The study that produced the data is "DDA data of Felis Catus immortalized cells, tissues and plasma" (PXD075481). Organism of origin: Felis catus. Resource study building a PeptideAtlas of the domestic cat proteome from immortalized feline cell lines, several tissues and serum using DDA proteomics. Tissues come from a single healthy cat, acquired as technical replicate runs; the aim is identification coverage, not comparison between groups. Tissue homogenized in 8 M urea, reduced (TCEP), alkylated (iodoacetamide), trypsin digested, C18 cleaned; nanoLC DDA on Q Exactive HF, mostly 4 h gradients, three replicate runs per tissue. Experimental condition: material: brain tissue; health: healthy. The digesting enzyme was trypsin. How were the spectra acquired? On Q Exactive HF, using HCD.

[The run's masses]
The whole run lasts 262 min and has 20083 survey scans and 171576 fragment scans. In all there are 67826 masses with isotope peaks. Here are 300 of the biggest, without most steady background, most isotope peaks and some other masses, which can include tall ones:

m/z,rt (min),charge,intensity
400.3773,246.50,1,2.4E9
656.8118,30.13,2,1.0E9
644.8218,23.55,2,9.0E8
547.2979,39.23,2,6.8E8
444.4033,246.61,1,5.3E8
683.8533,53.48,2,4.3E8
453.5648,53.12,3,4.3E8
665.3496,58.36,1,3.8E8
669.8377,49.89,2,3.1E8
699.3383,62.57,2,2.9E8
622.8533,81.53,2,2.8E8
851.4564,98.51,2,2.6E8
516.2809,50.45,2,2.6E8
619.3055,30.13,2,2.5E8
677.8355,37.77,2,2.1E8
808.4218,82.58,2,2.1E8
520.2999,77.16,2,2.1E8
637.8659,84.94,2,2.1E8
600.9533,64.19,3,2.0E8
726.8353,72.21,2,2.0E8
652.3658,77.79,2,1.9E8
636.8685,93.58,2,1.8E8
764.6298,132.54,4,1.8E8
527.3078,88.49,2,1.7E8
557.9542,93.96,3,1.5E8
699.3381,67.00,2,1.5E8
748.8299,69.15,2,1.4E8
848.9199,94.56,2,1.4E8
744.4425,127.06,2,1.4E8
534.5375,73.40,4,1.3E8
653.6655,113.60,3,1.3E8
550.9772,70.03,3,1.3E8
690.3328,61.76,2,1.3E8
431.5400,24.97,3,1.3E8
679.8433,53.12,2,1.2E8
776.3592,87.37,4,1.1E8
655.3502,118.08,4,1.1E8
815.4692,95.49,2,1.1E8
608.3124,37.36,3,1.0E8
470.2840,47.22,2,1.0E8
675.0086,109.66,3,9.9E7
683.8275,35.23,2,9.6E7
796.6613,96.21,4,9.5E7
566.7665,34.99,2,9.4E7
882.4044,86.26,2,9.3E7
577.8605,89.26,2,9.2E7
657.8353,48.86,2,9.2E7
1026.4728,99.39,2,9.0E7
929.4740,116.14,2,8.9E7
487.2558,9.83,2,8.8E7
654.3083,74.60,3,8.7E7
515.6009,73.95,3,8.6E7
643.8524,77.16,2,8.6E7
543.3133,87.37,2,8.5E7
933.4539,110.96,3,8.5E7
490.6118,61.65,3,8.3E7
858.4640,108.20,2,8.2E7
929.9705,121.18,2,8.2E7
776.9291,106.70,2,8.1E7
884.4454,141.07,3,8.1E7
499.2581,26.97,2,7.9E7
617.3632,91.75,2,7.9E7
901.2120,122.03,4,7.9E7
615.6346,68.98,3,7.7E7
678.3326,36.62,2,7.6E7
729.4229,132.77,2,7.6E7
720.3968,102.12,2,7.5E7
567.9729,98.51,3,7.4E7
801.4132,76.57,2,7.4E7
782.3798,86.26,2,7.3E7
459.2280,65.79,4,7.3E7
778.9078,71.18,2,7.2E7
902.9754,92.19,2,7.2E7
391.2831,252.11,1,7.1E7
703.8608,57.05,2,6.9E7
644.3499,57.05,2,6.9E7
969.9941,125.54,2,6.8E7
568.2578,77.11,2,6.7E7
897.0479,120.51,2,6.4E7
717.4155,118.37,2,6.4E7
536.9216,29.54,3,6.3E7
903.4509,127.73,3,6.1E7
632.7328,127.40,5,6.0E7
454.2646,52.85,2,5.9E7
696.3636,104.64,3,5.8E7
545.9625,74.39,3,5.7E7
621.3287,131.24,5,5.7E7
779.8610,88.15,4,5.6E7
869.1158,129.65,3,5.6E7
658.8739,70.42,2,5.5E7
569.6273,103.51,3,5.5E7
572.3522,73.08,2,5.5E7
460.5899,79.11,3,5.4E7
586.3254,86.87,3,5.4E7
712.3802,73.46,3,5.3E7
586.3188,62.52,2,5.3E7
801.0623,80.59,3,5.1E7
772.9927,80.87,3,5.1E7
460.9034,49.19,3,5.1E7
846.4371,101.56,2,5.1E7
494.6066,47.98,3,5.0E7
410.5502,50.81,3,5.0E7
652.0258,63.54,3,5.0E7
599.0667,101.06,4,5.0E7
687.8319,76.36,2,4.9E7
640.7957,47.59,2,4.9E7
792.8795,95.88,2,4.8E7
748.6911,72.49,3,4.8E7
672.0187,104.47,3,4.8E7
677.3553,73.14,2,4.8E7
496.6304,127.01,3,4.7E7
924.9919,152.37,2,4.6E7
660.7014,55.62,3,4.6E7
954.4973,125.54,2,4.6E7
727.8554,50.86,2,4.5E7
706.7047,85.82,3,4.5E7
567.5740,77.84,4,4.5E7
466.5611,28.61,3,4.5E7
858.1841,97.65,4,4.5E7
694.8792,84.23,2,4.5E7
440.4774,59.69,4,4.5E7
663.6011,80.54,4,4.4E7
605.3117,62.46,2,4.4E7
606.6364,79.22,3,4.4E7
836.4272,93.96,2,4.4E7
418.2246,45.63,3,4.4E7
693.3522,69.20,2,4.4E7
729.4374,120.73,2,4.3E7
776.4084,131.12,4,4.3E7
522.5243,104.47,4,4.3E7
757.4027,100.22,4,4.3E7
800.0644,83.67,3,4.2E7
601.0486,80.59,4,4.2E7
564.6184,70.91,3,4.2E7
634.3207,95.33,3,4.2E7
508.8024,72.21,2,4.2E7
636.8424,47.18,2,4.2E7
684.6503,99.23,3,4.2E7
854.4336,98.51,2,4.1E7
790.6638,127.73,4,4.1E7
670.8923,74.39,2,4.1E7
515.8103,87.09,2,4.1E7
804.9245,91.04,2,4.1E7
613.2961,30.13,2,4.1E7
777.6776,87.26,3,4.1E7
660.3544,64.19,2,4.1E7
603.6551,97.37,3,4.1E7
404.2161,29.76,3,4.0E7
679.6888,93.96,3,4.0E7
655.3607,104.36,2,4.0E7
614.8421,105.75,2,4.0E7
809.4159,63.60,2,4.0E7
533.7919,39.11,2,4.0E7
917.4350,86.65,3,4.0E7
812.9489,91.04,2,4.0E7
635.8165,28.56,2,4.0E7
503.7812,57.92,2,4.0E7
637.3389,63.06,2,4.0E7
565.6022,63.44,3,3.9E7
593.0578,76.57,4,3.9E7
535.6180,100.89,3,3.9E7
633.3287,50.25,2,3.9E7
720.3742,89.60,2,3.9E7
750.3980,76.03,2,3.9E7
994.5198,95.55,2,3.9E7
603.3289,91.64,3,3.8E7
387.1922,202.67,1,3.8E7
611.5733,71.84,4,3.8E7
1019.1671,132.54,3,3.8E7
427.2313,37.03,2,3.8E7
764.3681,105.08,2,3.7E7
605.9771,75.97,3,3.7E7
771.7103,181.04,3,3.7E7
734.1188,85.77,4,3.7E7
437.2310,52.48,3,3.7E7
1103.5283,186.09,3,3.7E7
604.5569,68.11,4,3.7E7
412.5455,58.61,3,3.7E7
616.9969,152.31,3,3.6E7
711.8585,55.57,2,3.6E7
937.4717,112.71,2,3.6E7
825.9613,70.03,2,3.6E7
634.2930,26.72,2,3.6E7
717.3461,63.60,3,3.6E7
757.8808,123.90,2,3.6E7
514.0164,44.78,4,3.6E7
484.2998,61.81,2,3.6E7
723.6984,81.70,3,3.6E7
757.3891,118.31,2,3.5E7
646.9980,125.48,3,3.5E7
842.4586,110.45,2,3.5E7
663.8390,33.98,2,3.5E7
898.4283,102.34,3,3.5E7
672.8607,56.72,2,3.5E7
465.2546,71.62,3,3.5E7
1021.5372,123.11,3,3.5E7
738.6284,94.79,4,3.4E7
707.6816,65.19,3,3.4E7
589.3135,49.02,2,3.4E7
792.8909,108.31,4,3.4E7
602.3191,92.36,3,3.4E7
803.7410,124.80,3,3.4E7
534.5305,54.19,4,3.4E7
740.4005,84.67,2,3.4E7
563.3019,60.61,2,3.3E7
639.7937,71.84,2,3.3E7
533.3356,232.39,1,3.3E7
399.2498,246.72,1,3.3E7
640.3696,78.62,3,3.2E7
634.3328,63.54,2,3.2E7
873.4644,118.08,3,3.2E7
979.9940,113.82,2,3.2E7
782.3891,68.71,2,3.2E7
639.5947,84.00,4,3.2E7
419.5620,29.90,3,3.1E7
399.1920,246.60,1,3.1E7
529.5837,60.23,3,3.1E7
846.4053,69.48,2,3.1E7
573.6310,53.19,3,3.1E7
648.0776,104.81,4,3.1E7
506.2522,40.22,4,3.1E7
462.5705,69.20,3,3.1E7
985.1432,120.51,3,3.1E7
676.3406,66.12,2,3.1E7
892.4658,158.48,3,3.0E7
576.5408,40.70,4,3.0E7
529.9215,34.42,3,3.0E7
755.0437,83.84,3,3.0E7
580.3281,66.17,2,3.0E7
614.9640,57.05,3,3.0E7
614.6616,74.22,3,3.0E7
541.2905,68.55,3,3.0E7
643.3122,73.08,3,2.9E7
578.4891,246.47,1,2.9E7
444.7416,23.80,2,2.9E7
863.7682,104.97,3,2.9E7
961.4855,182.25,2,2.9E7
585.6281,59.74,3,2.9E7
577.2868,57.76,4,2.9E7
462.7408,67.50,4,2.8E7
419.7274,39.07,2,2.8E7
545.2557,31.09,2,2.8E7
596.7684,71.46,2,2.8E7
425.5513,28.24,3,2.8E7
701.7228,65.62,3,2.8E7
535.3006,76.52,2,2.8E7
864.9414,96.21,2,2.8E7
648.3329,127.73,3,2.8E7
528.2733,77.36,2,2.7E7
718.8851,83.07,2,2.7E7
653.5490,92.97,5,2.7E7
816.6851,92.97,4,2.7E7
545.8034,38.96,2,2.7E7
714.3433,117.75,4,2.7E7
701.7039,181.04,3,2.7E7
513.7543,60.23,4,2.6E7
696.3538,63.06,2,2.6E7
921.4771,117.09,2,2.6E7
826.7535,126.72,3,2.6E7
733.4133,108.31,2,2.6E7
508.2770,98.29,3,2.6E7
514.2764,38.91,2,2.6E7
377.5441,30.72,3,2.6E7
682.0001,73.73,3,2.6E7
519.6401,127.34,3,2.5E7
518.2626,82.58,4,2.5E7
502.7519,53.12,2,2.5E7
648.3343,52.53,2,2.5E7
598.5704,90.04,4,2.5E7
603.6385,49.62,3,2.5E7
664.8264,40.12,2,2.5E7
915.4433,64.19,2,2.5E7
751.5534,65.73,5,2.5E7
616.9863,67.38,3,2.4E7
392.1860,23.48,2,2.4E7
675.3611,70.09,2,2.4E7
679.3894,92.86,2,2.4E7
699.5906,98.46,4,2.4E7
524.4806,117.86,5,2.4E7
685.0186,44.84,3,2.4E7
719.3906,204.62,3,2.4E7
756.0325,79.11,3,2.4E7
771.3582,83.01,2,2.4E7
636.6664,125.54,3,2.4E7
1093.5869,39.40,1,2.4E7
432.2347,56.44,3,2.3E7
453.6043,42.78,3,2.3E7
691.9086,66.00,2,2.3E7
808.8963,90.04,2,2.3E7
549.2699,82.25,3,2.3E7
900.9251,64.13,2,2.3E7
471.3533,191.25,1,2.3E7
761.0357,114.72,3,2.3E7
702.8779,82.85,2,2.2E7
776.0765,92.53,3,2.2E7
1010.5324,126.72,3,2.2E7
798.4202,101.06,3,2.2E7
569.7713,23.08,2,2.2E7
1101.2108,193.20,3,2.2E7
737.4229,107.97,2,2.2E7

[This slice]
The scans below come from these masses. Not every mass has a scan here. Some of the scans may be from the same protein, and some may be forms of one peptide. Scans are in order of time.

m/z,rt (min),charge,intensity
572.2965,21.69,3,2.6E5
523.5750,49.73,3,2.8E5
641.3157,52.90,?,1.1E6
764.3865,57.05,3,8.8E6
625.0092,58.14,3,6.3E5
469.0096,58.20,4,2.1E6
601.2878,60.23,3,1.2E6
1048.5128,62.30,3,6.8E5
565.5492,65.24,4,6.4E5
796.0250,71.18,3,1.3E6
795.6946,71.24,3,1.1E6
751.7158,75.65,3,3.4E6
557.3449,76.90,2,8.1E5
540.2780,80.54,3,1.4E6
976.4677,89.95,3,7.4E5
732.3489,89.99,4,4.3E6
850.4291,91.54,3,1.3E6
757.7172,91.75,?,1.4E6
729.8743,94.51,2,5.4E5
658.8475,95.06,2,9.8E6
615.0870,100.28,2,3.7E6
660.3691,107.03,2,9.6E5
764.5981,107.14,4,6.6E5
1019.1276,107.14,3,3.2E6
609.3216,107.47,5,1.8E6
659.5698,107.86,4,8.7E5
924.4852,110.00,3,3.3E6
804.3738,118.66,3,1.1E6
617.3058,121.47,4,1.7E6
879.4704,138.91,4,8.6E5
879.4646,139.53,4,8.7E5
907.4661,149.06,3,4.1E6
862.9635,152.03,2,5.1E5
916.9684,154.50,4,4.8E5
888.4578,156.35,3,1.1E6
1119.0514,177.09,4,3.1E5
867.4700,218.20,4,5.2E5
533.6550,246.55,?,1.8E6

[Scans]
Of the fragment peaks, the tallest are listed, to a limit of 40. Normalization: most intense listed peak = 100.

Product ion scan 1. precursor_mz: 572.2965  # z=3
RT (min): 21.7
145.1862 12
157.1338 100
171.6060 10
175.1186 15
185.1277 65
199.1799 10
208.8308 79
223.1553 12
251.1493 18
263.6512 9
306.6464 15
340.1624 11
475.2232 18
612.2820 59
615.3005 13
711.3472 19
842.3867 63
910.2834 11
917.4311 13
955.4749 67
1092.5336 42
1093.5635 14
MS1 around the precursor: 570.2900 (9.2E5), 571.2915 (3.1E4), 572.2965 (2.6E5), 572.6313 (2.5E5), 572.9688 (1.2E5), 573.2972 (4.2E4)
Peptide: ALVTTHHLMVHGNER
Match probability: 99%
Source protein: ENTH domain-containing protein (SNAP91, A0ABI7X603)
Peak annotations: 157.1338: a2; 175.1186: y1; 185.1277: b2; 223.1553: int HL-CO; 251.1493: int HL; 306.6464: y5 2+; 340.1624: int TTH; 475.2232: y4; 612.2820: y5; 615.3005: y10 2+; 711.3472: y6; 842.3867: y7; 955.4749: y8; 1092.5336: y9

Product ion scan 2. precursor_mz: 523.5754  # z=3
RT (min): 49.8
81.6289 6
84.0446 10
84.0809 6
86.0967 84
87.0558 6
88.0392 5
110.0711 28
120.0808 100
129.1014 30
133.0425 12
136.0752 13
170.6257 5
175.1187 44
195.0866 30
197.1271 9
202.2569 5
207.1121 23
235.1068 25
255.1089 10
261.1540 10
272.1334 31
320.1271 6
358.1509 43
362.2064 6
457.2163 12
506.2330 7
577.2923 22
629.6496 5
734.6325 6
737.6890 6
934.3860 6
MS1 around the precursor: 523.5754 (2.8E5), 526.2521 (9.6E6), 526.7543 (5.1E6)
Peptide: GHYVLC[+57.0215]DFGSATNK
Match probability: 90%
Source protein: AP2-associated protein kinase 1 (AAK1, A0ABI7ZFG1)
Peak annotations: 84.0809: immonium K-NH3; 86.0967: immonium L/I; 87.0558: immonium N; 88.0392: immonium D; 110.0711: immonium H; 120.0808: immonium F; 129.1014: y1-H2O; 133.0425: immonium C(cam); 136.0752: immonium Y; 195.0866: b2; 261.1540: y2; 358.1509: b3; 362.2064: y3; 457.2163: b4; 577.2923: y6

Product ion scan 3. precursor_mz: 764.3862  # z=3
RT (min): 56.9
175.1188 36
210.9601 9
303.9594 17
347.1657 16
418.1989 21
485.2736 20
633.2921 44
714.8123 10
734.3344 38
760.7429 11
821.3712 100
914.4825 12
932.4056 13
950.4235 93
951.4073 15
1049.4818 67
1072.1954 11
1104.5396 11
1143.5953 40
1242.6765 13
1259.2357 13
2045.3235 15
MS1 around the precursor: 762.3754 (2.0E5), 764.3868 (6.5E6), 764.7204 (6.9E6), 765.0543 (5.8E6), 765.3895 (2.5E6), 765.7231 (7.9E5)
Peptide: KAEGVTLTNATGVVESTSQAGDR
Match probability: 99%
Source protein: Protein kinase C and casein kinase substrate in neurons protein 1 (PACSIN1, A0ABI8A013)
Peak annotations: 175.1188: y1; 347.1657: y3; 418.1989: y4; 485.2736: b5; 633.2921: y6; 734.3344: y7; 821.3712: y8; 914.4825: b9; 932.4056: y9-H2O; 950.4235: y9; 1049.4818: y10; 1143.5953: b12; 1242.6765: b13

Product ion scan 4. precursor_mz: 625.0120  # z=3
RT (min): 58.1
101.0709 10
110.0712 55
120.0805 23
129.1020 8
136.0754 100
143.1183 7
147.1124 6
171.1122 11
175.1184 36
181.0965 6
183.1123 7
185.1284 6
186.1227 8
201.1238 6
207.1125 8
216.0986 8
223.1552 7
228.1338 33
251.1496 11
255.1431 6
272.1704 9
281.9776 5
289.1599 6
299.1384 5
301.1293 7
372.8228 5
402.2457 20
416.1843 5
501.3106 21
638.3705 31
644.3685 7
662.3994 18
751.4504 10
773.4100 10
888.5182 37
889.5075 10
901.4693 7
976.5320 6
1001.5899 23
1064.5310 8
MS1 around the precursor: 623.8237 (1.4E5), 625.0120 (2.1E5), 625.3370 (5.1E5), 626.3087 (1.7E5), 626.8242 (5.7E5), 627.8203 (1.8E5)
Peptide: LGSQSVYHLHIHVLGGR
Match probability: 99%
Source protein: HIT domain-containing protein (SPAG8, A0ABI7X428)
Peak annotations: 101.0709: immonium Q; 110.0712: immonium H; 136.0754: immonium Y; 143.1183: a2; 171.1122: b2; 175.1184: y1; 216.0986: int SQ; 223.1552: int HL-CO; 228.1338: int LGG; 251.1496: int HL; 289.1599: y3; 301.1293: int YH; 402.2457: y4; 501.3106: y5; 638.3705: y6; 751.4504: y7; 888.5182: y8; 1001.5899: y9

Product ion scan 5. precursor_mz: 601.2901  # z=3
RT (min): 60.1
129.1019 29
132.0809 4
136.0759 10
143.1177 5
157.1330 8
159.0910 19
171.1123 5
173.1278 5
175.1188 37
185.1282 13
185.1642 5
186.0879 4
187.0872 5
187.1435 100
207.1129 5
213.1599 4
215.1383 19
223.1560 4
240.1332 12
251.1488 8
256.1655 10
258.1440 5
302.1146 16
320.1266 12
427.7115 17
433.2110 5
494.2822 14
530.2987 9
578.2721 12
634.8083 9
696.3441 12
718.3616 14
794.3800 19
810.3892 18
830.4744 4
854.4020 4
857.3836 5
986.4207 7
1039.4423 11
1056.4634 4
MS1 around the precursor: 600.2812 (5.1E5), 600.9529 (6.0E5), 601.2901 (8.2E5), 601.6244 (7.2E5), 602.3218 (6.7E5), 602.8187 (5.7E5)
Peptide: TLSTMIVSDTSGDYRR
Match probability: 90%
Source protein: Annexin (PPP3CB, A0ABI7ZKJ9)
Peak annotations: 136.0759: immonium Y; 175.1188: y1; 185.1642: int IV-CO; 187.1435: a2; 213.1599: int IV; 215.1383: b2; 302.1146: int STM-H2O; 320.1266: int STM; 427.7115: y7 2+; 433.2110: int LSTM; 494.2822: y3; 578.2721: y10 2+; 634.8083: y11 2+; 794.3800: y14 2+; 854.4020: y7; 1039.4423: y9-NH3; 1056.4634: y9

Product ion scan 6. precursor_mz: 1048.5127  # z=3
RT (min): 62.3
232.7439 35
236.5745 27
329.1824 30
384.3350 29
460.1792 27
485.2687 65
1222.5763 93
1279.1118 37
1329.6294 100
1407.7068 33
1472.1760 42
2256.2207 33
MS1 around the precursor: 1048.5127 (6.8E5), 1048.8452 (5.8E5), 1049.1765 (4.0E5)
Peptide: KAEGVTLTNATGVVESTSQAGDRGSVSSYDR picked at isotope +1
Match probability: 60%
Not ruled out: none of these 40%
Source protein: Protein kinase C and casein kinase substrate in neurons protein 1 (PACSIN1, A0ABI8A013), if the peptide is right
Peak annotations: 329.1824: b3; 485.2687: b5; 1222.5763: y24 2+; 1279.1118: y25 2+; 1329.6294: y26 2+; 1407.7068: y28 2+; 1472.1760: y29 2+

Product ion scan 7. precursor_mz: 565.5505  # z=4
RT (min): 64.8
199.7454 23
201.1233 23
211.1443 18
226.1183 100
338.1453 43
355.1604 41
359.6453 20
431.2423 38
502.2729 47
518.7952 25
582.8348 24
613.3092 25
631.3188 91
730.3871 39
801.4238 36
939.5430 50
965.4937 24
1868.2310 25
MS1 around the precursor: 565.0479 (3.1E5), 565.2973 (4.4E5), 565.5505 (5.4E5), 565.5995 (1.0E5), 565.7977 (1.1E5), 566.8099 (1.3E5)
Peptide: KVVDRPMLPQEYAVEAHFK picked at isotope +2
Match probability: 90%
Source protein: ArfGAP with dual PH domains 1 (ADAP1, A0ABI7W9W0)
Peak annotations: 211.1443: b2-NH3; 226.1183: int PQ; 338.1453: int EAH; 355.1604: int PQE; 431.2423: y3; 502.2729: y4; 518.7952: b9 2+; 582.8348: b10 2+; 613.3092: y5-H2O; 631.3188: y5; 730.3871: y6; 801.4238: y7; 939.5430: b8

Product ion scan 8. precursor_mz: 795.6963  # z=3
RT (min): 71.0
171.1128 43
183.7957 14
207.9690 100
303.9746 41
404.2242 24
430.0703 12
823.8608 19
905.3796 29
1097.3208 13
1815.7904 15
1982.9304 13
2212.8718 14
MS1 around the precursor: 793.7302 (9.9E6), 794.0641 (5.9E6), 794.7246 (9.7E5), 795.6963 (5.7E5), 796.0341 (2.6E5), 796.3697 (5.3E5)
Peptide: GLEYLYFNVHDEDRDDQTR
Match probability: 60%
Not ruled out: none of these 40%
Source protein: Dynein light intermediate chain (DYNC1LI1, A0ABI7WZB2), if the peptide is right
Peak annotations: 171.1128: b2; 404.2242: y3; 823.8608: y13 2+; 905.3796: y14 2+

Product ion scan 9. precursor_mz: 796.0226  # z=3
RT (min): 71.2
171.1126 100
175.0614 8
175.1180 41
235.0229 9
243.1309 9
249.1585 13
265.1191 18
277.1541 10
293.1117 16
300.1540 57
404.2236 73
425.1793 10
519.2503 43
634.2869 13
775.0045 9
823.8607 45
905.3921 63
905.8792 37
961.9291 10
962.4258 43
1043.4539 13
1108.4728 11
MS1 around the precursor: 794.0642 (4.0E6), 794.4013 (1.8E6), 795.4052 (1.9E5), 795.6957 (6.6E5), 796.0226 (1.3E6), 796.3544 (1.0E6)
Peptide: GLEYLYFNVHDEDR[+0.9840]DDQTR
Match probability: 25%
Not ruled out: GLEYLYFN[+0.9840]VHDEDRDDQTR 25%; none of these 50%
Positional isomers that this scan does not fully resolve.
Source protein: Dynein light intermediate chain (DYNC1LI1, A0ABI7WZB2), if the peptide is right
Peak annotations (first sequence): 171.1126: b2; 175.1180: y1; 243.1309: int LE; 249.1585: int YL-CO; 265.1191: int EY-CO; 277.1541: int YL; 293.1117: int EY; 300.1540: b3; 404.2236: y3; 425.1793: int YFN; 519.2503: y4; 634.2869: y5; 905.8792: y14 2+; 962.4258: y15 2+; 1108.4728: y17 2+

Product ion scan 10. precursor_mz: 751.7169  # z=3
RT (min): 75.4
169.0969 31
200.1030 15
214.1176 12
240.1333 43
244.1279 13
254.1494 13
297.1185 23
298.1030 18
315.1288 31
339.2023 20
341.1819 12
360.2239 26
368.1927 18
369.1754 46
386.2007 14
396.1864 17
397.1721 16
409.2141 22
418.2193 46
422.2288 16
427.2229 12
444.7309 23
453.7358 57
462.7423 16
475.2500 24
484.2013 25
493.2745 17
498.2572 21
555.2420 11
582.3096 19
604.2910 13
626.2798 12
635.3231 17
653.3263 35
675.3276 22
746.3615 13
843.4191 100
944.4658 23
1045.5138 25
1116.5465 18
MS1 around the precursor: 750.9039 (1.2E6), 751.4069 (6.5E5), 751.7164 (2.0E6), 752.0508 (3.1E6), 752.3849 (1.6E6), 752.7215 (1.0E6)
Peptide: QADVPAAVTAAAAATTPAAEDAAAK
Match probability: 99%
Source protein: Neuromodulin (GAP43, Q6S9D9)
Peak annotations: 169.0969: int PA; 200.1030: b2; 214.1176: int AAA; 240.1333: int PAA; 244.1279: int TAA; 297.1185: b3-H2O; 298.1030: b3-NH3; 315.1288: b3; 339.2023: int VPAA; 341.1819: int TPAA; 360.2239: y4; 369.1754: int PAAE; 396.1864: b4-H2O; 397.1721: b4-NH3; 475.2500: y5; 484.2013: int PAAED; 555.2420: int PAAEDA; 604.2910: y6; 653.3263: b7; 675.3276: y7; 746.3615: y8; 843.4191: y9; 944.4658: y10; 1045.5138: y11; 1116.5465: y12

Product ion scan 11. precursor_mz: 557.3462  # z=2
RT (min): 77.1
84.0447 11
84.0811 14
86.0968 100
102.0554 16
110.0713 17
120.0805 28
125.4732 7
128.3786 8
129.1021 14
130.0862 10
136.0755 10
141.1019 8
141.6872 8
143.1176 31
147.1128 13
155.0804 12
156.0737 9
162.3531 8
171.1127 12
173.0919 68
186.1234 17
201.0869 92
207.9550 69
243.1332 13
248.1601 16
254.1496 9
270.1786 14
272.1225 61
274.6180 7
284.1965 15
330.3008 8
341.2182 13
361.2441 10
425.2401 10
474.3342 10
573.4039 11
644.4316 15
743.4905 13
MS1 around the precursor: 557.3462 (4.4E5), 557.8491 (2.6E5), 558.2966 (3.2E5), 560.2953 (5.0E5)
Peptide: AEAVVAVLLTK
Match probability: 99%
Source protein: Fatty acid synthase (FASN, A0ABI7YDG3)
Peak annotations: 84.0447: immonium E-H2O; 84.0811: immonium K-NH3; 86.0968: immonium L/I; 102.0554: immonium E; 129.1021: y1-H2O; 130.0862: y1-NH3; 143.1176: int AV-CO; 147.1128: y1; 171.1127: int AV; 173.0919: a2; 201.0869: b2; 248.1601: y2; 270.1786: int AVV; 272.1225: b3; 284.1965: int AVL; 341.2182: int AVVA; 361.2441: y3; 474.3342: y4; 573.4039: y5; 644.4316: y6; 743.4905: y7

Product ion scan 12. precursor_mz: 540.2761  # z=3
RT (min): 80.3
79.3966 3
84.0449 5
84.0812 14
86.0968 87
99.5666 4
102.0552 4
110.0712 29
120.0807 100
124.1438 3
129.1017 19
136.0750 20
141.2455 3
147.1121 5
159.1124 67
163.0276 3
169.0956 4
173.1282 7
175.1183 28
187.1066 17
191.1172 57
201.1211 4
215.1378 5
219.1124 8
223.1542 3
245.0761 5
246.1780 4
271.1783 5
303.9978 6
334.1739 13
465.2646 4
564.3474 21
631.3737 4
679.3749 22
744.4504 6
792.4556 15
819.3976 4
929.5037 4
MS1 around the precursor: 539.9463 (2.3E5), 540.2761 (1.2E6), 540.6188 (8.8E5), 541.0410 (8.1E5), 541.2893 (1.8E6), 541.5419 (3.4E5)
Peptide: AFLEDNHLDYIIR
Match probability: 99%
Source protein: Serine/threonine-protein phosphatase (PPP5C, A0ABI8A694)
Peak annotations: 84.0449: immonium E-H2O; 86.0968: immonium L/I; 102.0552: immonium E; 110.0712: immonium H; 120.0807: immonium F; 136.0750: immonium Y; 175.1183: y1; 191.1172: a2; 219.1124: b2; 245.0761: int ED; 271.1783: y2-NH3; 465.2646: y7 2+; 564.3474: y4; 679.3749: y5; 792.4556: y6

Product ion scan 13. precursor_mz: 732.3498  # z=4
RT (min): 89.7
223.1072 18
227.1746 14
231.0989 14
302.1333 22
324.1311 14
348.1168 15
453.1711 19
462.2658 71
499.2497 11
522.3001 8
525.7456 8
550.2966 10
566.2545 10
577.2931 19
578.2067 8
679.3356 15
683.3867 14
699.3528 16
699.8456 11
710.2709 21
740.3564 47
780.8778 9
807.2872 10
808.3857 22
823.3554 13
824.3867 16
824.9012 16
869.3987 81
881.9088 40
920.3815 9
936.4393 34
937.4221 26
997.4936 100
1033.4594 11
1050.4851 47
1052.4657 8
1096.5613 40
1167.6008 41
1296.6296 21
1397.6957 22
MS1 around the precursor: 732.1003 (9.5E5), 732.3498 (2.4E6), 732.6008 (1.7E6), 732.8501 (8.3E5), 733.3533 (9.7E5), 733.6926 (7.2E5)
Peptide: LLDAHEEQNIDSYTEAVKEYDSISR picked at isotope +1
Match probability: 99%
Source protein: NSF attachment protein alpha (NAPA, A0ABI8AAY4)
Peak annotations: 227.1746: b2; 231.0989: int TE; 302.1333: int TEA; 324.1311: int DAH; 453.1711: int DAHE; 462.2658: y4; 499.2497: y8 2+; 522.3001: a5; 525.7456: b9 2+; 550.2966: b5; 577.2931: y5; 679.3356: b6; 699.3528: y12 2+; 740.3564: y6; 780.8778: y13 2+; 808.3857: b7; 824.3867: y14 2+; 869.3987: y7; 881.9088: y15 2+; 936.4393: b8; 997.4936: y8; 1033.4594: b9-NH3; 1050.4851: b9; 1096.5613: y9; 1167.6008: y10; 1296.6296: y11; 1397.6957: y12

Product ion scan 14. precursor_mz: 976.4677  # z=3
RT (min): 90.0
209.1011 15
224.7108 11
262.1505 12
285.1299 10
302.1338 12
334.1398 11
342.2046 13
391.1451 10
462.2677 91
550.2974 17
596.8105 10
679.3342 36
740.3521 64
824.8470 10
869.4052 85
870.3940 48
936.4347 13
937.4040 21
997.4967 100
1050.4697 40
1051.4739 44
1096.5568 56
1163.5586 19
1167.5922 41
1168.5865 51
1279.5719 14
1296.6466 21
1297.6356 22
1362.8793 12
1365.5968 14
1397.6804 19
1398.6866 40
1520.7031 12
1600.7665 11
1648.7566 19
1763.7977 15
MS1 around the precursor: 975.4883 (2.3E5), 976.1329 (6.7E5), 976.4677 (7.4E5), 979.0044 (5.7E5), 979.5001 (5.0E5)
Peptide: LLDAHEEQNIDSYTEAVKEYDSISR picked at isotope +2
Match probability: 85%
Not ruled out: LLDAHEEQN[+0.9840]IDSYTEAVKEYDSISR picked at isotope +1 15%
Either deamidation, or the instrument picked a heavier isotope.
Source protein: NSF attachment protein alpha (NAPA, A0ABI8AAY4)
Peak annotations (first sequence): 209.1011: int AH; 262.1505: y2; 302.1338: int TEA; 342.2046: b3; 462.2677: y4; 550.2974: b5; 679.3342: b6; 740.3521: y6; 869.4052: y7; 936.4347: b8; 997.4967: y8; 1050.4697: b9; 1051.4739: b9 isotope; 1096.5568: y9; 1163.5586: b10; 1167.5922: y10; 1168.5865: y10 isotope; 1296.6466: y11; 1365.5968: b12; 1397.6804: y12; 1398.6866: y12 isotope

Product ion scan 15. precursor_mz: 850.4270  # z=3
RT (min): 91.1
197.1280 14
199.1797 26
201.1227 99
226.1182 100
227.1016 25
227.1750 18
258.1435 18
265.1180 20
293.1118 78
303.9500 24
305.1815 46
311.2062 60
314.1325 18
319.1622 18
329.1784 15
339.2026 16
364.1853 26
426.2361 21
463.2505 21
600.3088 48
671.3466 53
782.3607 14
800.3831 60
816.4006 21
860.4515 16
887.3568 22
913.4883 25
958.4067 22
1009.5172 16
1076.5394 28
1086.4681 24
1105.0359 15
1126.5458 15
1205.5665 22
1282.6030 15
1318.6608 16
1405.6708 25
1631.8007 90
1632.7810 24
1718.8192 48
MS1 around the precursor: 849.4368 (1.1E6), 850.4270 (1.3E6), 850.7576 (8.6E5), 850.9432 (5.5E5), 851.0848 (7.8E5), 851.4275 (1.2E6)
Peptide: SLYEPAGLSPESLEYIEAHGTGTK
Match probability: 99%
Source protein: Fatty acid synthase (FASN, A0ABI7YDG3)
Peak annotations: 201.1227: b2; 226.1182: int PAG; 227.1016: int EP; 258.1435: int GLS; 265.1180: int YE-CO; 293.1118: int YE; 305.1815: y3; 314.1325: int SPE; 329.1784: int AGLS; 339.2026: int PAGL; 364.1853: b3; 426.2361: int PAGLS; 463.2505: y5; 600.3088: y6; 671.3466: y7; 800.3831: y8; 816.4006: y15 2+; 1076.5394: y10; 1126.5458: b11-H2O; 1205.5665: y11; 1318.6608: y12; 1631.8007: y15; 1718.8192: y16

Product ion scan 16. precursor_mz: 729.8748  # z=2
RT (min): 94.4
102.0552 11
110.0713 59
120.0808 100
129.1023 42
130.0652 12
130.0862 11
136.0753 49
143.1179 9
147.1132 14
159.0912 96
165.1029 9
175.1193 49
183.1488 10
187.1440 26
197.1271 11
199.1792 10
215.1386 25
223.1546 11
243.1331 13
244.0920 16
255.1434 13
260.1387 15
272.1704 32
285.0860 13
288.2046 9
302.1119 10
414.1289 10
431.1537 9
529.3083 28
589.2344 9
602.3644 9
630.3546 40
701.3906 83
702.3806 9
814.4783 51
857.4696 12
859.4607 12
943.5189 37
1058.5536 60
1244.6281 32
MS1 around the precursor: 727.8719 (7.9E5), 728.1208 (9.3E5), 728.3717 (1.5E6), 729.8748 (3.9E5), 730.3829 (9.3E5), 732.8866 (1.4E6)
Peptide: ITWDELATSGLPR
Match probability: 99%
Source protein: Short chain dehydrogenase/reductase family 39U member 1 (SDR39U1, A0ABI7Y9Z7)
Peak annotations: 102.0552: immonium E; 159.0912: immonium W; 175.1193: y1; 187.1440: a2; 197.1271: b2-H2O; 215.1386: b2; 243.1331: int EL; 255.1434: y2-NH3; 272.1704: y2; 302.1119: int WD; 431.1537: int WDE; 529.3083: y5; 630.3546: y6; 701.3906: y7; 814.4783: y8; 943.5189: y9; 1058.5536: y10; 1244.6281: y11

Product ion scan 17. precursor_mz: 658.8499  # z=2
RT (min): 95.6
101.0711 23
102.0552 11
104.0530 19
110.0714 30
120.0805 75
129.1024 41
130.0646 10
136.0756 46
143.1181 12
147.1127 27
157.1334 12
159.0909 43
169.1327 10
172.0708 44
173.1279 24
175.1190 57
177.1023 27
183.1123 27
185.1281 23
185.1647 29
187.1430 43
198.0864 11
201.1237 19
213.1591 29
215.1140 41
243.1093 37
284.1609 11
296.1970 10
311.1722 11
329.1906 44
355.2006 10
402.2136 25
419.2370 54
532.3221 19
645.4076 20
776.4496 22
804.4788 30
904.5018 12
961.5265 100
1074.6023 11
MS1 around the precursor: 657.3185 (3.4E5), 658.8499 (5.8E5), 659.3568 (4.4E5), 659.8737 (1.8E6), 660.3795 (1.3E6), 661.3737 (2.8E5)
Peptide: GGGAIGQMLLPFR
Match probability: 90%
Source protein: Short chain dehydrogenase/reductase family 39U member 1 (SDR39U1, A0ABI7Y9Z7)
Peak annotations: 101.0711: immonium Q; 104.0530: immonium M; 120.0805: immonium F; 157.1334: int AI-CO; 172.0708: b3; 175.1190: y1; 185.1281: int AI; 215.1140: a4; 243.1093: b4; 402.2136: y3-NH3; 419.2370: y3; 532.3221: y4; 645.4076: y5; 776.4496: y6; 904.5018: y7; 961.5265: y8; 1074.6023: y9

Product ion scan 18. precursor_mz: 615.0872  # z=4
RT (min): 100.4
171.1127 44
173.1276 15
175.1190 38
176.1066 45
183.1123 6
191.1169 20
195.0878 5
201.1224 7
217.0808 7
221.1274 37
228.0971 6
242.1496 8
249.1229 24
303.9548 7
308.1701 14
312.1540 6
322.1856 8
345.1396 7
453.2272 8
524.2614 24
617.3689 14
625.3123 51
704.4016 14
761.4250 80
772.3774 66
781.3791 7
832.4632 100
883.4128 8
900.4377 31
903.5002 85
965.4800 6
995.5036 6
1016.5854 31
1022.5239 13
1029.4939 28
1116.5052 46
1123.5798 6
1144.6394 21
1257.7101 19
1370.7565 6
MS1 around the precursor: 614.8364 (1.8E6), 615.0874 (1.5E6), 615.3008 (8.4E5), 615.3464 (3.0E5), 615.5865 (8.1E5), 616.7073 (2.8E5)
Peptide: VAFTGSTEVGHLIQIAAGSSNLKR picked at isotope +1
Match probability: 90%
Source protein: Aldehyde dehydrogenase domain-containing protein (ALDH2, A0ABI8ADG5)
Peak annotations: 171.1127: b2; 175.1190: y1; 195.0878: int GH; 221.1274: int FT-CO; 242.1496: int IQ; 249.1229: int FT; 308.1701: int GHL; 617.3689: y5; 704.4016: y6; 761.4250: y7; 832.4632: y8; 903.5002: y9; 1016.5854: y10; 1144.6394: y11

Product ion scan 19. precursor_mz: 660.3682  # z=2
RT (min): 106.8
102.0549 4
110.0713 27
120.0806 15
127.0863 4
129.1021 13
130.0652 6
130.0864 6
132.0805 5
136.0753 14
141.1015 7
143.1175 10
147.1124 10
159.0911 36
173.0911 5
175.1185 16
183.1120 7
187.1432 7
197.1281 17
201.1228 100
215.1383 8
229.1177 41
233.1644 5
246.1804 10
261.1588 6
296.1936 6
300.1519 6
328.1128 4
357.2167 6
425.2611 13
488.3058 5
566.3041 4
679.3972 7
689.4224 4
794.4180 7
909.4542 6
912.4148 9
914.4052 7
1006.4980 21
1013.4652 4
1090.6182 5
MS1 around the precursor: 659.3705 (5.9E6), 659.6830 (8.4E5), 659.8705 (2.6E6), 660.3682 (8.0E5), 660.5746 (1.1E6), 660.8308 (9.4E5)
Peptide: LTVPDDLLMFR
Match probability: 90%
Source protein: Mannose-6-phosphate isomerase (MPI, A0ABI8A0S1)
Peak annotations: 120.0806: immonium F; 175.1185: y1; 187.1432: a2; 197.1281: b2-H2O; 215.1383: b2; 296.1936: b3-H2O; 328.1128: int PDD; 566.3041: y4; 679.3972: y5; 794.4180: y6; 909.4542: y7; 1006.4980: y8

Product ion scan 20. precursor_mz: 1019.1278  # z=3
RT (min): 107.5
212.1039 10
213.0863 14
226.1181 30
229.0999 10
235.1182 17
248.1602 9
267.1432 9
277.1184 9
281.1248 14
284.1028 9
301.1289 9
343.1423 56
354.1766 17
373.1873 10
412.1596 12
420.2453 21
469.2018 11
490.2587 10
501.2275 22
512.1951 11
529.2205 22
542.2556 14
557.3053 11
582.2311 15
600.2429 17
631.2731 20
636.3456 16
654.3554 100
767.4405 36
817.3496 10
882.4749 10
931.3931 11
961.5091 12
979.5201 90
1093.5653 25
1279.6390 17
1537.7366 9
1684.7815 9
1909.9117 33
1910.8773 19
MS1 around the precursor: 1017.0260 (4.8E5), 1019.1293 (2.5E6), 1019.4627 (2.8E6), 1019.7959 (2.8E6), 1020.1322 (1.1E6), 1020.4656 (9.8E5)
Peptide: STSGPGMPMNWPQFEEWNPDLPHTATK
Match probability: 90%
Source protein: Protein kinase C and casein kinase substrate in neurons protein 1 (PACSIN1, A0ABI8A013)
Peak annotations: 212.1039: int NP; 213.0863: int PD; 226.1181: int PQ; 229.0999: int MP; 235.1182: int PH; 248.1602: y2; 277.1184: int FE; 301.1289: int NW; 343.1423: int PMN; 373.1873: int PQF; 420.2453: y4; 469.2018: b6-H2O; 490.2587: y9 2+; 529.2205: int PMNW; 557.3053: y5; 600.2429: b7-H2O; 631.2731: int PQFEE; 636.3456: y6-H2O; 654.3554: y6; 767.4405: y7; 817.3496: int PQFEEW; 882.4749: y8; 961.5091: y9-H2O; 979.5201: y9; 1093.5653: y10; 1279.6390: y11; 1537.7366: y13; 1684.7815: y14; 1909.9117: y16

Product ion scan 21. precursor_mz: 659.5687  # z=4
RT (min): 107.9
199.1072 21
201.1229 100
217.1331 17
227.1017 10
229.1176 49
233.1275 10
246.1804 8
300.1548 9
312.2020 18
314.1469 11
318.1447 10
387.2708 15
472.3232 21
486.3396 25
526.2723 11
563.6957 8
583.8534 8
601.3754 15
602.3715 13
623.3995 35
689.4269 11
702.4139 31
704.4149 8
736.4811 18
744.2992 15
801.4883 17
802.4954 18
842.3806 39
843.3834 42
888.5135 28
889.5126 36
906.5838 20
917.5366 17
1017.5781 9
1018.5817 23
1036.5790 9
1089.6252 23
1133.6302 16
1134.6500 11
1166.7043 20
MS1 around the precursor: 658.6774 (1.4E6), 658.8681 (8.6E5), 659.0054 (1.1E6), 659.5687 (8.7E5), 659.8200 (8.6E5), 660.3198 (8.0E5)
Peptide: PEC[+57.0215]WDGEHDIETPYGLLHVVIR
Match probability: 90%
Source protein: NDRG family member 4 (NDRG4, A0ABI7VYJ1)
Peak annotations: 199.1072: a2; 227.1017: b2; 312.2020: y5 2+; 318.1447: int PYG; 387.2708: y3; 486.3396: y4; 563.6957: b9 2+; 583.8534: y10 2+; 623.3995: y5; 736.4811: y6; 906.5838: y8; 1166.7043: y10

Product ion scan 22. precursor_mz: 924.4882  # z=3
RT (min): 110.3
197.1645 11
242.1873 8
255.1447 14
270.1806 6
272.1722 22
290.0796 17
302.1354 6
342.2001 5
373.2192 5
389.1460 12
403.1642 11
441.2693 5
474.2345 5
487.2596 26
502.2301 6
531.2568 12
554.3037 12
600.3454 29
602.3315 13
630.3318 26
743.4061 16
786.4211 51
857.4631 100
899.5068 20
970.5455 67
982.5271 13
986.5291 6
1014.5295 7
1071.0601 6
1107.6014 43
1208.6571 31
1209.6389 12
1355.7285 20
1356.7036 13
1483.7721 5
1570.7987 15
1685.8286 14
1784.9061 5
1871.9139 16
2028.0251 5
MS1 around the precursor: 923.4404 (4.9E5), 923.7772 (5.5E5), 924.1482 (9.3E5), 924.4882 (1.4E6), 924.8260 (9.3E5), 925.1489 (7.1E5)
Peptide: unassigned

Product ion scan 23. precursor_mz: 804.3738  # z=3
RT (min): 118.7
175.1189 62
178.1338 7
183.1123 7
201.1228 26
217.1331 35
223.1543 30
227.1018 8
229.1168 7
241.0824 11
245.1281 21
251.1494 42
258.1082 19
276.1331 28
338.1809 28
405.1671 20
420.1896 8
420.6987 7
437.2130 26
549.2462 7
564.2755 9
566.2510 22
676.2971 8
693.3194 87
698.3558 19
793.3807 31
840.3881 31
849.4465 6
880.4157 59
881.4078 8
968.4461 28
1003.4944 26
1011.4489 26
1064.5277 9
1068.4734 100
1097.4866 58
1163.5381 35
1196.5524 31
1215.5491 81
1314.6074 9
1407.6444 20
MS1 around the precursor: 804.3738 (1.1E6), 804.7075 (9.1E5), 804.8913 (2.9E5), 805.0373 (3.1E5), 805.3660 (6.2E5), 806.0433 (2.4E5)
Peptide: HLSPEEFQEVFGMSVQEFDR
Match probability: 99%
Source protein: Actin binding LIM protein family member 2 (ELAPOR2, A0ABI7ZHP3)
Peak annotations: 175.1189: y1; 183.1123: int LS-H2O; 201.1228: int LS; 223.1543: a2; 227.1018: int PE; 229.1168: int EV; 251.1494: b2; 258.1082: int QE; 276.1331: int FQ; 338.1809: b3; 420.1896: y3-NH3; 420.6987: b7 2+; 437.2130: y3; 549.2462: b9 2+; 564.2755: b5; 566.2510: y4; 676.2971: y5-H2O; 693.3194: b6; 793.3807: y6; 840.3881: b7; 880.4157: y7; 968.4461: b8; 1011.4489: y8; 1068.4734: y9; 1097.4866: b9; 1196.5524: b10; 1215.5491: y10; 1314.6074: y11

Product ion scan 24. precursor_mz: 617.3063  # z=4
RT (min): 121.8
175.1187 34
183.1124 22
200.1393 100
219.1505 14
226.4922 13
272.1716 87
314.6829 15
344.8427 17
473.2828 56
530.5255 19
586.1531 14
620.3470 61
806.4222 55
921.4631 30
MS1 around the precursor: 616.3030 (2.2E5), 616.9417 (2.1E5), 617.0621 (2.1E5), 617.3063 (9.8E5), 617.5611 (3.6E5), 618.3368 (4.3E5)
Peptide: N[+0.9840]IFVYHEDGKEIVDWFNALR
Match probability: 65%
Not ruled out: NIFVYHEDGKEIVDWFNALR picked at isotope +1 25%
Either deamidation, or the instrument picked a heavier isotope.
Source protein: ArfGAP with dual PH domains 1 (ADAP1, A0ABI7W9W0)
Peak annotations (first sequence): 175.1187: y1; 473.2828: y4; 620.3470: y5; 806.4222: y6; 921.4631: y7

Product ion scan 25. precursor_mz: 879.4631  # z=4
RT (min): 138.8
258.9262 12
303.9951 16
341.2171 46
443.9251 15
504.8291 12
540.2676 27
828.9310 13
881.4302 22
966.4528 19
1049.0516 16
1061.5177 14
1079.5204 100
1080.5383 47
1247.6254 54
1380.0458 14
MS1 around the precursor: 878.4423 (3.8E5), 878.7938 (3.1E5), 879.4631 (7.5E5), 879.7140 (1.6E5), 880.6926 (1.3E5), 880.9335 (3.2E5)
Peptide: DLTGILAHALEASHVQGVLNGVAPAPTTTNAEFAK picked at isotope +1
Match probability: 50%
Not ruled out: DLTGILAHALEASHVQGVLN[+0.9840]GVAPAPTTTNAEFAK 10%; none of these 40%
Either deamidation, or the instrument picked a heavier isotope.
Source protein: Short chain dehydrogenase/reductase family 39U member 1 (SDR39U1, A0ABI7Y9Z7), if the peptide is right
Peak annotations (first sequence): 540.2676: y10 2+; 828.9310: b16 2+; 881.4302: y8; 1049.0516: b21 2+; 1061.5177: y10-H2O; 1079.5204: y10; 1247.6254: y12

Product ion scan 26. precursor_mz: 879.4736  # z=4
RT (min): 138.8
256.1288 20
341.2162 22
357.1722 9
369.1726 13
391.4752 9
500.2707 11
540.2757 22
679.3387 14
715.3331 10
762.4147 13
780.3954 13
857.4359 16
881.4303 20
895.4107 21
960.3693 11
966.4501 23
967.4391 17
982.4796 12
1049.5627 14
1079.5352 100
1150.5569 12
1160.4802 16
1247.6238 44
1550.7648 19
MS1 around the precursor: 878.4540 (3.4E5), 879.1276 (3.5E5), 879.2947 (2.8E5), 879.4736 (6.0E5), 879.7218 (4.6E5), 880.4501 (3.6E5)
Peptide: DLTGILAHALEASHVQGVLNGVAPAPTTTNAEFAK picked at isotope +1
Match probability: 45%
Not ruled out: DLTGILAHALEASHVQGVLN[+0.9840]GVAPAPTTTNAEFAK 40%
Either deamidation, or the instrument picked a heavier isotope.
Source protein: Short chain dehydrogenase/reductase family 39U member 1 (SDR39U1, A0ABI7Y9Z7)
Peak annotations (first sequence): 369.1726: b4-H2O; 500.2707: b5; 540.2757: y10 2+; 679.3387: y6; 780.3954: y7; 857.4359: b17 2+; 881.4303: y8; 982.4796: y9; 1079.5352: y10; 1150.5569: y11; 1247.6238: y12

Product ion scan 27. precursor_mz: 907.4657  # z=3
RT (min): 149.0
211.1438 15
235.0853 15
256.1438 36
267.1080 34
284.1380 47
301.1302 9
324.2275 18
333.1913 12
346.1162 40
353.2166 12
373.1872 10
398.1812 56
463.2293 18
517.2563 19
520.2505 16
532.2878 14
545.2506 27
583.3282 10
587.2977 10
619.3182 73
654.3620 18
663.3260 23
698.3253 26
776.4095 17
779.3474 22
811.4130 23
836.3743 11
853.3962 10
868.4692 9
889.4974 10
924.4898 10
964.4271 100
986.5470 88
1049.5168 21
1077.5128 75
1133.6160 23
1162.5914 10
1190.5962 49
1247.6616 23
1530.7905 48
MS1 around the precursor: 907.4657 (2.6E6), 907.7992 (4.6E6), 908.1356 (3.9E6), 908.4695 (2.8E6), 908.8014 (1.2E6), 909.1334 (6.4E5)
Peptide: HEPVGVC[+57.0215]GQIIPWNFPLLMQAWK
Match probability: 99%
Source protein: Aldehyde dehydrogenase domain-containing protein (ALDH2, A0ABI8ADG5)
Peak annotations: 211.1438: int IP; 256.1438: int PW-CO; 267.1080: b2; 284.1380: int PW; 301.1302: int WN; 324.2275: int IIP; 333.1913: y2; 346.1162: int C[+57.0215]GQ; 353.2166: int PVGV; 373.1872: int LMQ; 398.1812: int PWN; 463.2293: b4; 520.2505: b5; 532.2878: y4; 545.2506: int PWNF; 583.3282: int PLLMQ; 619.3182: b6; 654.3620: int PLLMQA; 663.3260: y5; 776.4095: y6; 779.3474: b7; 836.3743: b8; 889.4974: y7; 964.4271: b9; 986.5470: y8; 1049.5168: a10; 1077.5128: b10; 1133.6160: y9; 1190.5962: b11; 1247.6616: y10; 1530.7905: y12

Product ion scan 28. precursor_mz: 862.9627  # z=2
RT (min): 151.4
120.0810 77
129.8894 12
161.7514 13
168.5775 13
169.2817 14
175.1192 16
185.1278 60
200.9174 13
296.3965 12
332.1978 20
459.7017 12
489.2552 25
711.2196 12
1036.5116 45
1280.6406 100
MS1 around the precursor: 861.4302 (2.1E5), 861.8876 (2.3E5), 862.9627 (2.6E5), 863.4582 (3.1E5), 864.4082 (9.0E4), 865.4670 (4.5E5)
Peptide: IAFLPFGYLVDQWR
Match probability: 90%
Source protein: Angiotensin-converting enzyme (ACE, A0ABI7Z7Y4)
Peak annotations: 120.0810: immonium F; 175.1192: y1; 185.1278: b2; 332.1978: b3; 489.2552: y3; 1036.5116: y8; 1280.6406: y10

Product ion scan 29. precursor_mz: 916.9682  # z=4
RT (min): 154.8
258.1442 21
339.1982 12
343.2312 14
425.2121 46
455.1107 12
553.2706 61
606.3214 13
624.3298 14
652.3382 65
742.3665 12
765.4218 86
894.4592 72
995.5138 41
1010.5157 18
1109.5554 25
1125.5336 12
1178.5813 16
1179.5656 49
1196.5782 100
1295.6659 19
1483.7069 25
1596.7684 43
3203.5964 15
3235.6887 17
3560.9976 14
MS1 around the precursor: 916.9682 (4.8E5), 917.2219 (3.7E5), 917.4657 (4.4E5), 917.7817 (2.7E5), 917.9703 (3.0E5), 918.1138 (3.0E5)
Peptide: LSGLTSTLPDTVLSHLFSQEELVSNTELVQSYR picked at isotope +1
Match probability: 70%
Not ruled out: LSGLTSTLPDTVLSHLFSQ[+0.9840]EELVSNTELVQSYR 20%
Either deamidation, or the instrument picked a heavier isotope.
Source protein: NDRG family member 4 (NDRG4, A0ABI7VYJ1)
Peak annotations (first sequence): 258.1442: b3; 425.2121: y3; 553.2706: y4; 652.3382: y5; 765.4218: y6; 894.4592: y7; 995.5138: y8; 1109.5554: y9; 1178.5813: y10-H2O; 1179.5656: y10-NH3; 1196.5782: y10; 1295.6659: y11

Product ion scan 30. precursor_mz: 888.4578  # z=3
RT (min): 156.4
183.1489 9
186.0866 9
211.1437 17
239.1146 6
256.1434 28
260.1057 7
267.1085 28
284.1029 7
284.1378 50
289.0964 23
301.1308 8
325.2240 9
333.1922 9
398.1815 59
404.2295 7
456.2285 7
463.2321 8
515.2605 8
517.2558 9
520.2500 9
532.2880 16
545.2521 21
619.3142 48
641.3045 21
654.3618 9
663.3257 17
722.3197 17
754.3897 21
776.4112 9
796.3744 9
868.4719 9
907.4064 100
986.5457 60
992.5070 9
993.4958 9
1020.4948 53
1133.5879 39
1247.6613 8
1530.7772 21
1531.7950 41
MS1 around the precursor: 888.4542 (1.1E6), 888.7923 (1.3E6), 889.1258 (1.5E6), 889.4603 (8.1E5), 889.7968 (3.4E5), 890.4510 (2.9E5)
Against scan 27, the neutral mass is about 57.02 Da lighter. Shared peaks include scan 27's b5, b6, y2, y4, y5, y6, y8 and y10. Shifted by that mass: scan 27's b7 to 722.3197, b9 to 907.4064, b10 to 1020.4948, b11 to 1133.5879.
Peptide: HEPVGVCGQIIPWNFPLLMQAWK
Match probability: 99%
Source protein: Aldehyde dehydrogenase domain-containing protein (ALDH2, A0ABI8ADG5)
Peak annotations: 183.1489: int IP-CO; 186.0866: int GQ; 211.1437: int IP; 239.1146: a2; 256.1434: int PW-CO; 260.1057: int MQ; 267.1085: b2; 284.1378: int PW; 289.0964: int CGQ; 301.1308: int WN; 333.1922: y2; 398.1815: int PWN; 404.2295: y3; 456.2285: int PVGVC; 463.2321: b4; 515.2605: y4-NH3; 520.2500: b5; 532.2880: y4; 545.2521: int PWNF; 619.3142: b6; 654.3618: int PLLMQA; 663.3257: y5; 722.3197: b7; 776.4112: y6; 907.4064: b9; 986.5457: y8; 992.5070: b18-NH3 2+; 1020.4948: b10; 1133.5879: b11; 1247.6613: y10

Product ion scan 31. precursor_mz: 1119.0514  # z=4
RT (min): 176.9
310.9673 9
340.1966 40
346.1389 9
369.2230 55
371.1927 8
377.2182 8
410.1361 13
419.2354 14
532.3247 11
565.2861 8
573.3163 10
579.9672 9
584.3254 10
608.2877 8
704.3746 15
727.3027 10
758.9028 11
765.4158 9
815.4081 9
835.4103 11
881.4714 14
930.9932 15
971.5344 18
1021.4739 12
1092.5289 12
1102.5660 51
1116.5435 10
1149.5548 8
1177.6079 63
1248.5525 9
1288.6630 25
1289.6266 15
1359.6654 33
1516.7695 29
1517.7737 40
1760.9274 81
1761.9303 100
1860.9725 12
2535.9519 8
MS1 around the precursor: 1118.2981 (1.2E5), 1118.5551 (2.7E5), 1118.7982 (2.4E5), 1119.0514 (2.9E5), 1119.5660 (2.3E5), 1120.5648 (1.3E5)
Peptide: GPIPAHLLGDMWAQSWDNLYDMVVPFPN[+0.9840]KPSLDVTSTMVK picked at isotope +2
Match probability: 90%
Source protein: Angiotensin-converting enzyme (ACE, A0ABI7Z7Y4)
Peak annotations: 377.2182: y3; 410.1361: int YDM; 532.3247: int PAHLL; 573.3163: b6; 765.4158: y7; 881.4714: y16 2+; 930.9932: y17 2+; 971.5344: b10; 1102.5660: b11; 1177.6079: y11; 1288.6630: b12; 1289.6266: y23-H2O 2+; 1359.6654: b13; 1517.7737: y14; 1761.9303: y16; 1860.9725: y17

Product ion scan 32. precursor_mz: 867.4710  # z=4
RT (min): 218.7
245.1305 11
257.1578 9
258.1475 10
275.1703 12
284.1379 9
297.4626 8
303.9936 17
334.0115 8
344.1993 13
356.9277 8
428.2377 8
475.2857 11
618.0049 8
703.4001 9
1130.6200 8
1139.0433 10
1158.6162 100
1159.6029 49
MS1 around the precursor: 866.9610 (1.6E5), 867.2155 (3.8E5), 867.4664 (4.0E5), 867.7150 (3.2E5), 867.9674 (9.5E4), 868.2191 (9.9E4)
Peptide: FSLDAISLKDTLVMLVVDMSKPWTALDSLQK picked at isotope +2
Match probability: 60%
Not ruled out: none of these 40%
Source protein: Dynein light intermediate chain (DYNC1LI1, A0ABI7WZB2), if the peptide is right
Peak annotations: 245.1305: int ML; 258.1475: y2-NH3; 275.1703: y2; 284.1379: int PW; 344.1993: int LVM; 475.2857: y4; 703.4001: y6; 1158.6162: y10

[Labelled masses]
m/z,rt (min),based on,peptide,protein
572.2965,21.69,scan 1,ALVTTHHLMVHGNER,SNAP91
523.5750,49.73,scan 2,GHYVLC[+57.0215]DFGSATNK,AAK1
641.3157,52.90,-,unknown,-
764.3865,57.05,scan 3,KAEGVTLTNATGVVESTSQAGDR,PACSIN1
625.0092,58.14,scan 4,LGSQSVYHLHIHVLGGR,SPAG8
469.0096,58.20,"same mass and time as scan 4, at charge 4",LGSQSVYHLHIHVLGGR,SPAG8
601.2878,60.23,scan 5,TLSTMIVSDTSGDYRR,PPP3CB
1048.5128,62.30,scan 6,KAEGVTLTNATGVVESTSQAGDRGSVSSYDR picked at isotope +1 (uncertain),"PACSIN1, if the peptide is right"
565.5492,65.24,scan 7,KVVDRPMLPQEYAVEAHFK picked at isotope +2,ADAP1
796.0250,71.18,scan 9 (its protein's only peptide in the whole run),GLEYLYFNVHDEDR[+0.9840]DDQTR (only a guess),"DYNC1LI1, if the peptide is right (rests on one peptide)"
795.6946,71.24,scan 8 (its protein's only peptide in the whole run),GLEYLYFNVHDEDRDDQTR (uncertain),"DYNC1LI1, if the peptide is right (rests on one peptide)"
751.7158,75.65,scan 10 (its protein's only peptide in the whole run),QADVPAAVTAAAAATTPAAEDAAAK,GAP43 (rests on one peptide)
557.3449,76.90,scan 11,AEAVVAVLLTK,FASN
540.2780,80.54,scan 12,AFLEDNHLDYIIR,PPP5C
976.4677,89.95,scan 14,LLDAHEEQNIDSYTEAVKEYDSISR picked at isotope +2,NAPA
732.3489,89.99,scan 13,LLDAHEEQNIDSYTEAVKEYDSISR picked at isotope +1,NAPA
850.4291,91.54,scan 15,SLYEPAGLSPESLEYIEAHGTGTK,FASN
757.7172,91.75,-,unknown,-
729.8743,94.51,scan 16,ITWDELATSGLPR,SDR39U1
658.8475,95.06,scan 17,GGGAIGQMLLPFR,SDR39U1
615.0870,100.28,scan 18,VAFTGSTEVGHLIQIAAGSSNLKR picked at isotope +1,ALDH2
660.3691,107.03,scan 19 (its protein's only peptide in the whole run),LTVPDDLLMFR,MPI (rests on one peptide)
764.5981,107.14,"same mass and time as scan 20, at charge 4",STSGPGMPMNWPQFEEWNPDLPHTATK,PACSIN1
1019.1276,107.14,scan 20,STSGPGMPMNWPQFEEWNPDLPHTATK,PACSIN1
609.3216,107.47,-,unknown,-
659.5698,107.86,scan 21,PEC[+57.0215]WDGEHDIETPYGLLHVVIR,NDRG4
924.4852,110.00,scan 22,unknown,-
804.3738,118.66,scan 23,HLSPEEFQEVFGMSVQEFDR,ELAPOR2
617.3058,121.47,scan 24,N[+0.9840]IFVYHEDGKEIVDWFNALR (uncertain),ADAP1
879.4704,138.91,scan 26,DLTGILAHALEASHVQGVLNGVAPAPTTTNAEFAK picked at isotope +1 (uncertain),SDR39U1
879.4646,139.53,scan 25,DLTGILAHALEASHVQGVLNGVAPAPTTTNAEFAK picked at isotope +1 (uncertain),"SDR39U1, if the peptide is right"
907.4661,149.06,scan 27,HEPVGVC[+57.0215]GQIIPWNFPLLMQAWK,ALDH2
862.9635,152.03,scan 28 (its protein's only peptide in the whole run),IAFLPFGYLVDQWR,ACE (rests on one peptide)
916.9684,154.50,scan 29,LSGLTSTLPDTVLSHLFSQEELVSNTELVQSYR picked at isotope +1 (uncertain),NDRG4
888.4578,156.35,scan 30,HEPVGVCGQIIPWNFPLLMQAWK,ALDH2
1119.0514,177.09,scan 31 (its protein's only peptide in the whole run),GPIPAHLLGDMWAQSWDNLYDMVVPFPN[+0.9840]KPSLDVTSTMVK picked at isotope +2,ACE (rests on one peptide)
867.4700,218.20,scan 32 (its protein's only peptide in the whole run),FSLDAISLKDTLVMLVVDMSKPWTALDSLQK picked at isotope +2 (uncertain),"DYNC1LI1, if the peptide is right (rests on one peptide)"
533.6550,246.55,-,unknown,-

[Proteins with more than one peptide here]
- Scans 3 and 20: 2 peptides of Protein kinase C and casein kinase substrate in neurons protein 1 (PACSIN1, A0ABI8A013). These scans cover residues 289-315 and 322-344 of its 444 residues. Scan 6 may belong here too.
- Scans 7 and 24: 2 peptides of ArfGAP with dual PH domains 1 (ADAP1, A0ABI7W9W0). These scans cover residues 274-293 and 420-438 of its 441 residues.
- Scans 11 and 15: 2 peptides of Fatty acid synthase (FASN, A0ABI7YDG3). These scans cover residues 378-388 and 428-451 of its 2668 residues.
- Scans 16, 17 and 26: 3 peptides of Short chain dehydrogenase/reductase family 39U member 1 (SDR39U1, A0ABI7Y9Z7). These scans cover residues 39-51, 164-176 and 197-231 of its 294 residues. Scan 25 may belong here too.
- Scans 18, 27 and 30: 2 peptides of Aldehyde dehydrogenase domain-containing protein (ALDH2, A0ABI8ADG5). These scans cover residues 173-195 and 258-281 of its 596 residues.
- Scans 21 and 29: 2 peptides of NDRG family member 4 (NDRG4, A0ABI7VYJ1). These scans cover residues 2-23 and 154-186 of its 327 residues.
- Scans 28 and 31: 2 peptides of Angiotensin-converting enzyme (ACE, A0ABI7Z7Y4). These scans cover residues 285-324 and 472-485 of its 1316 residues.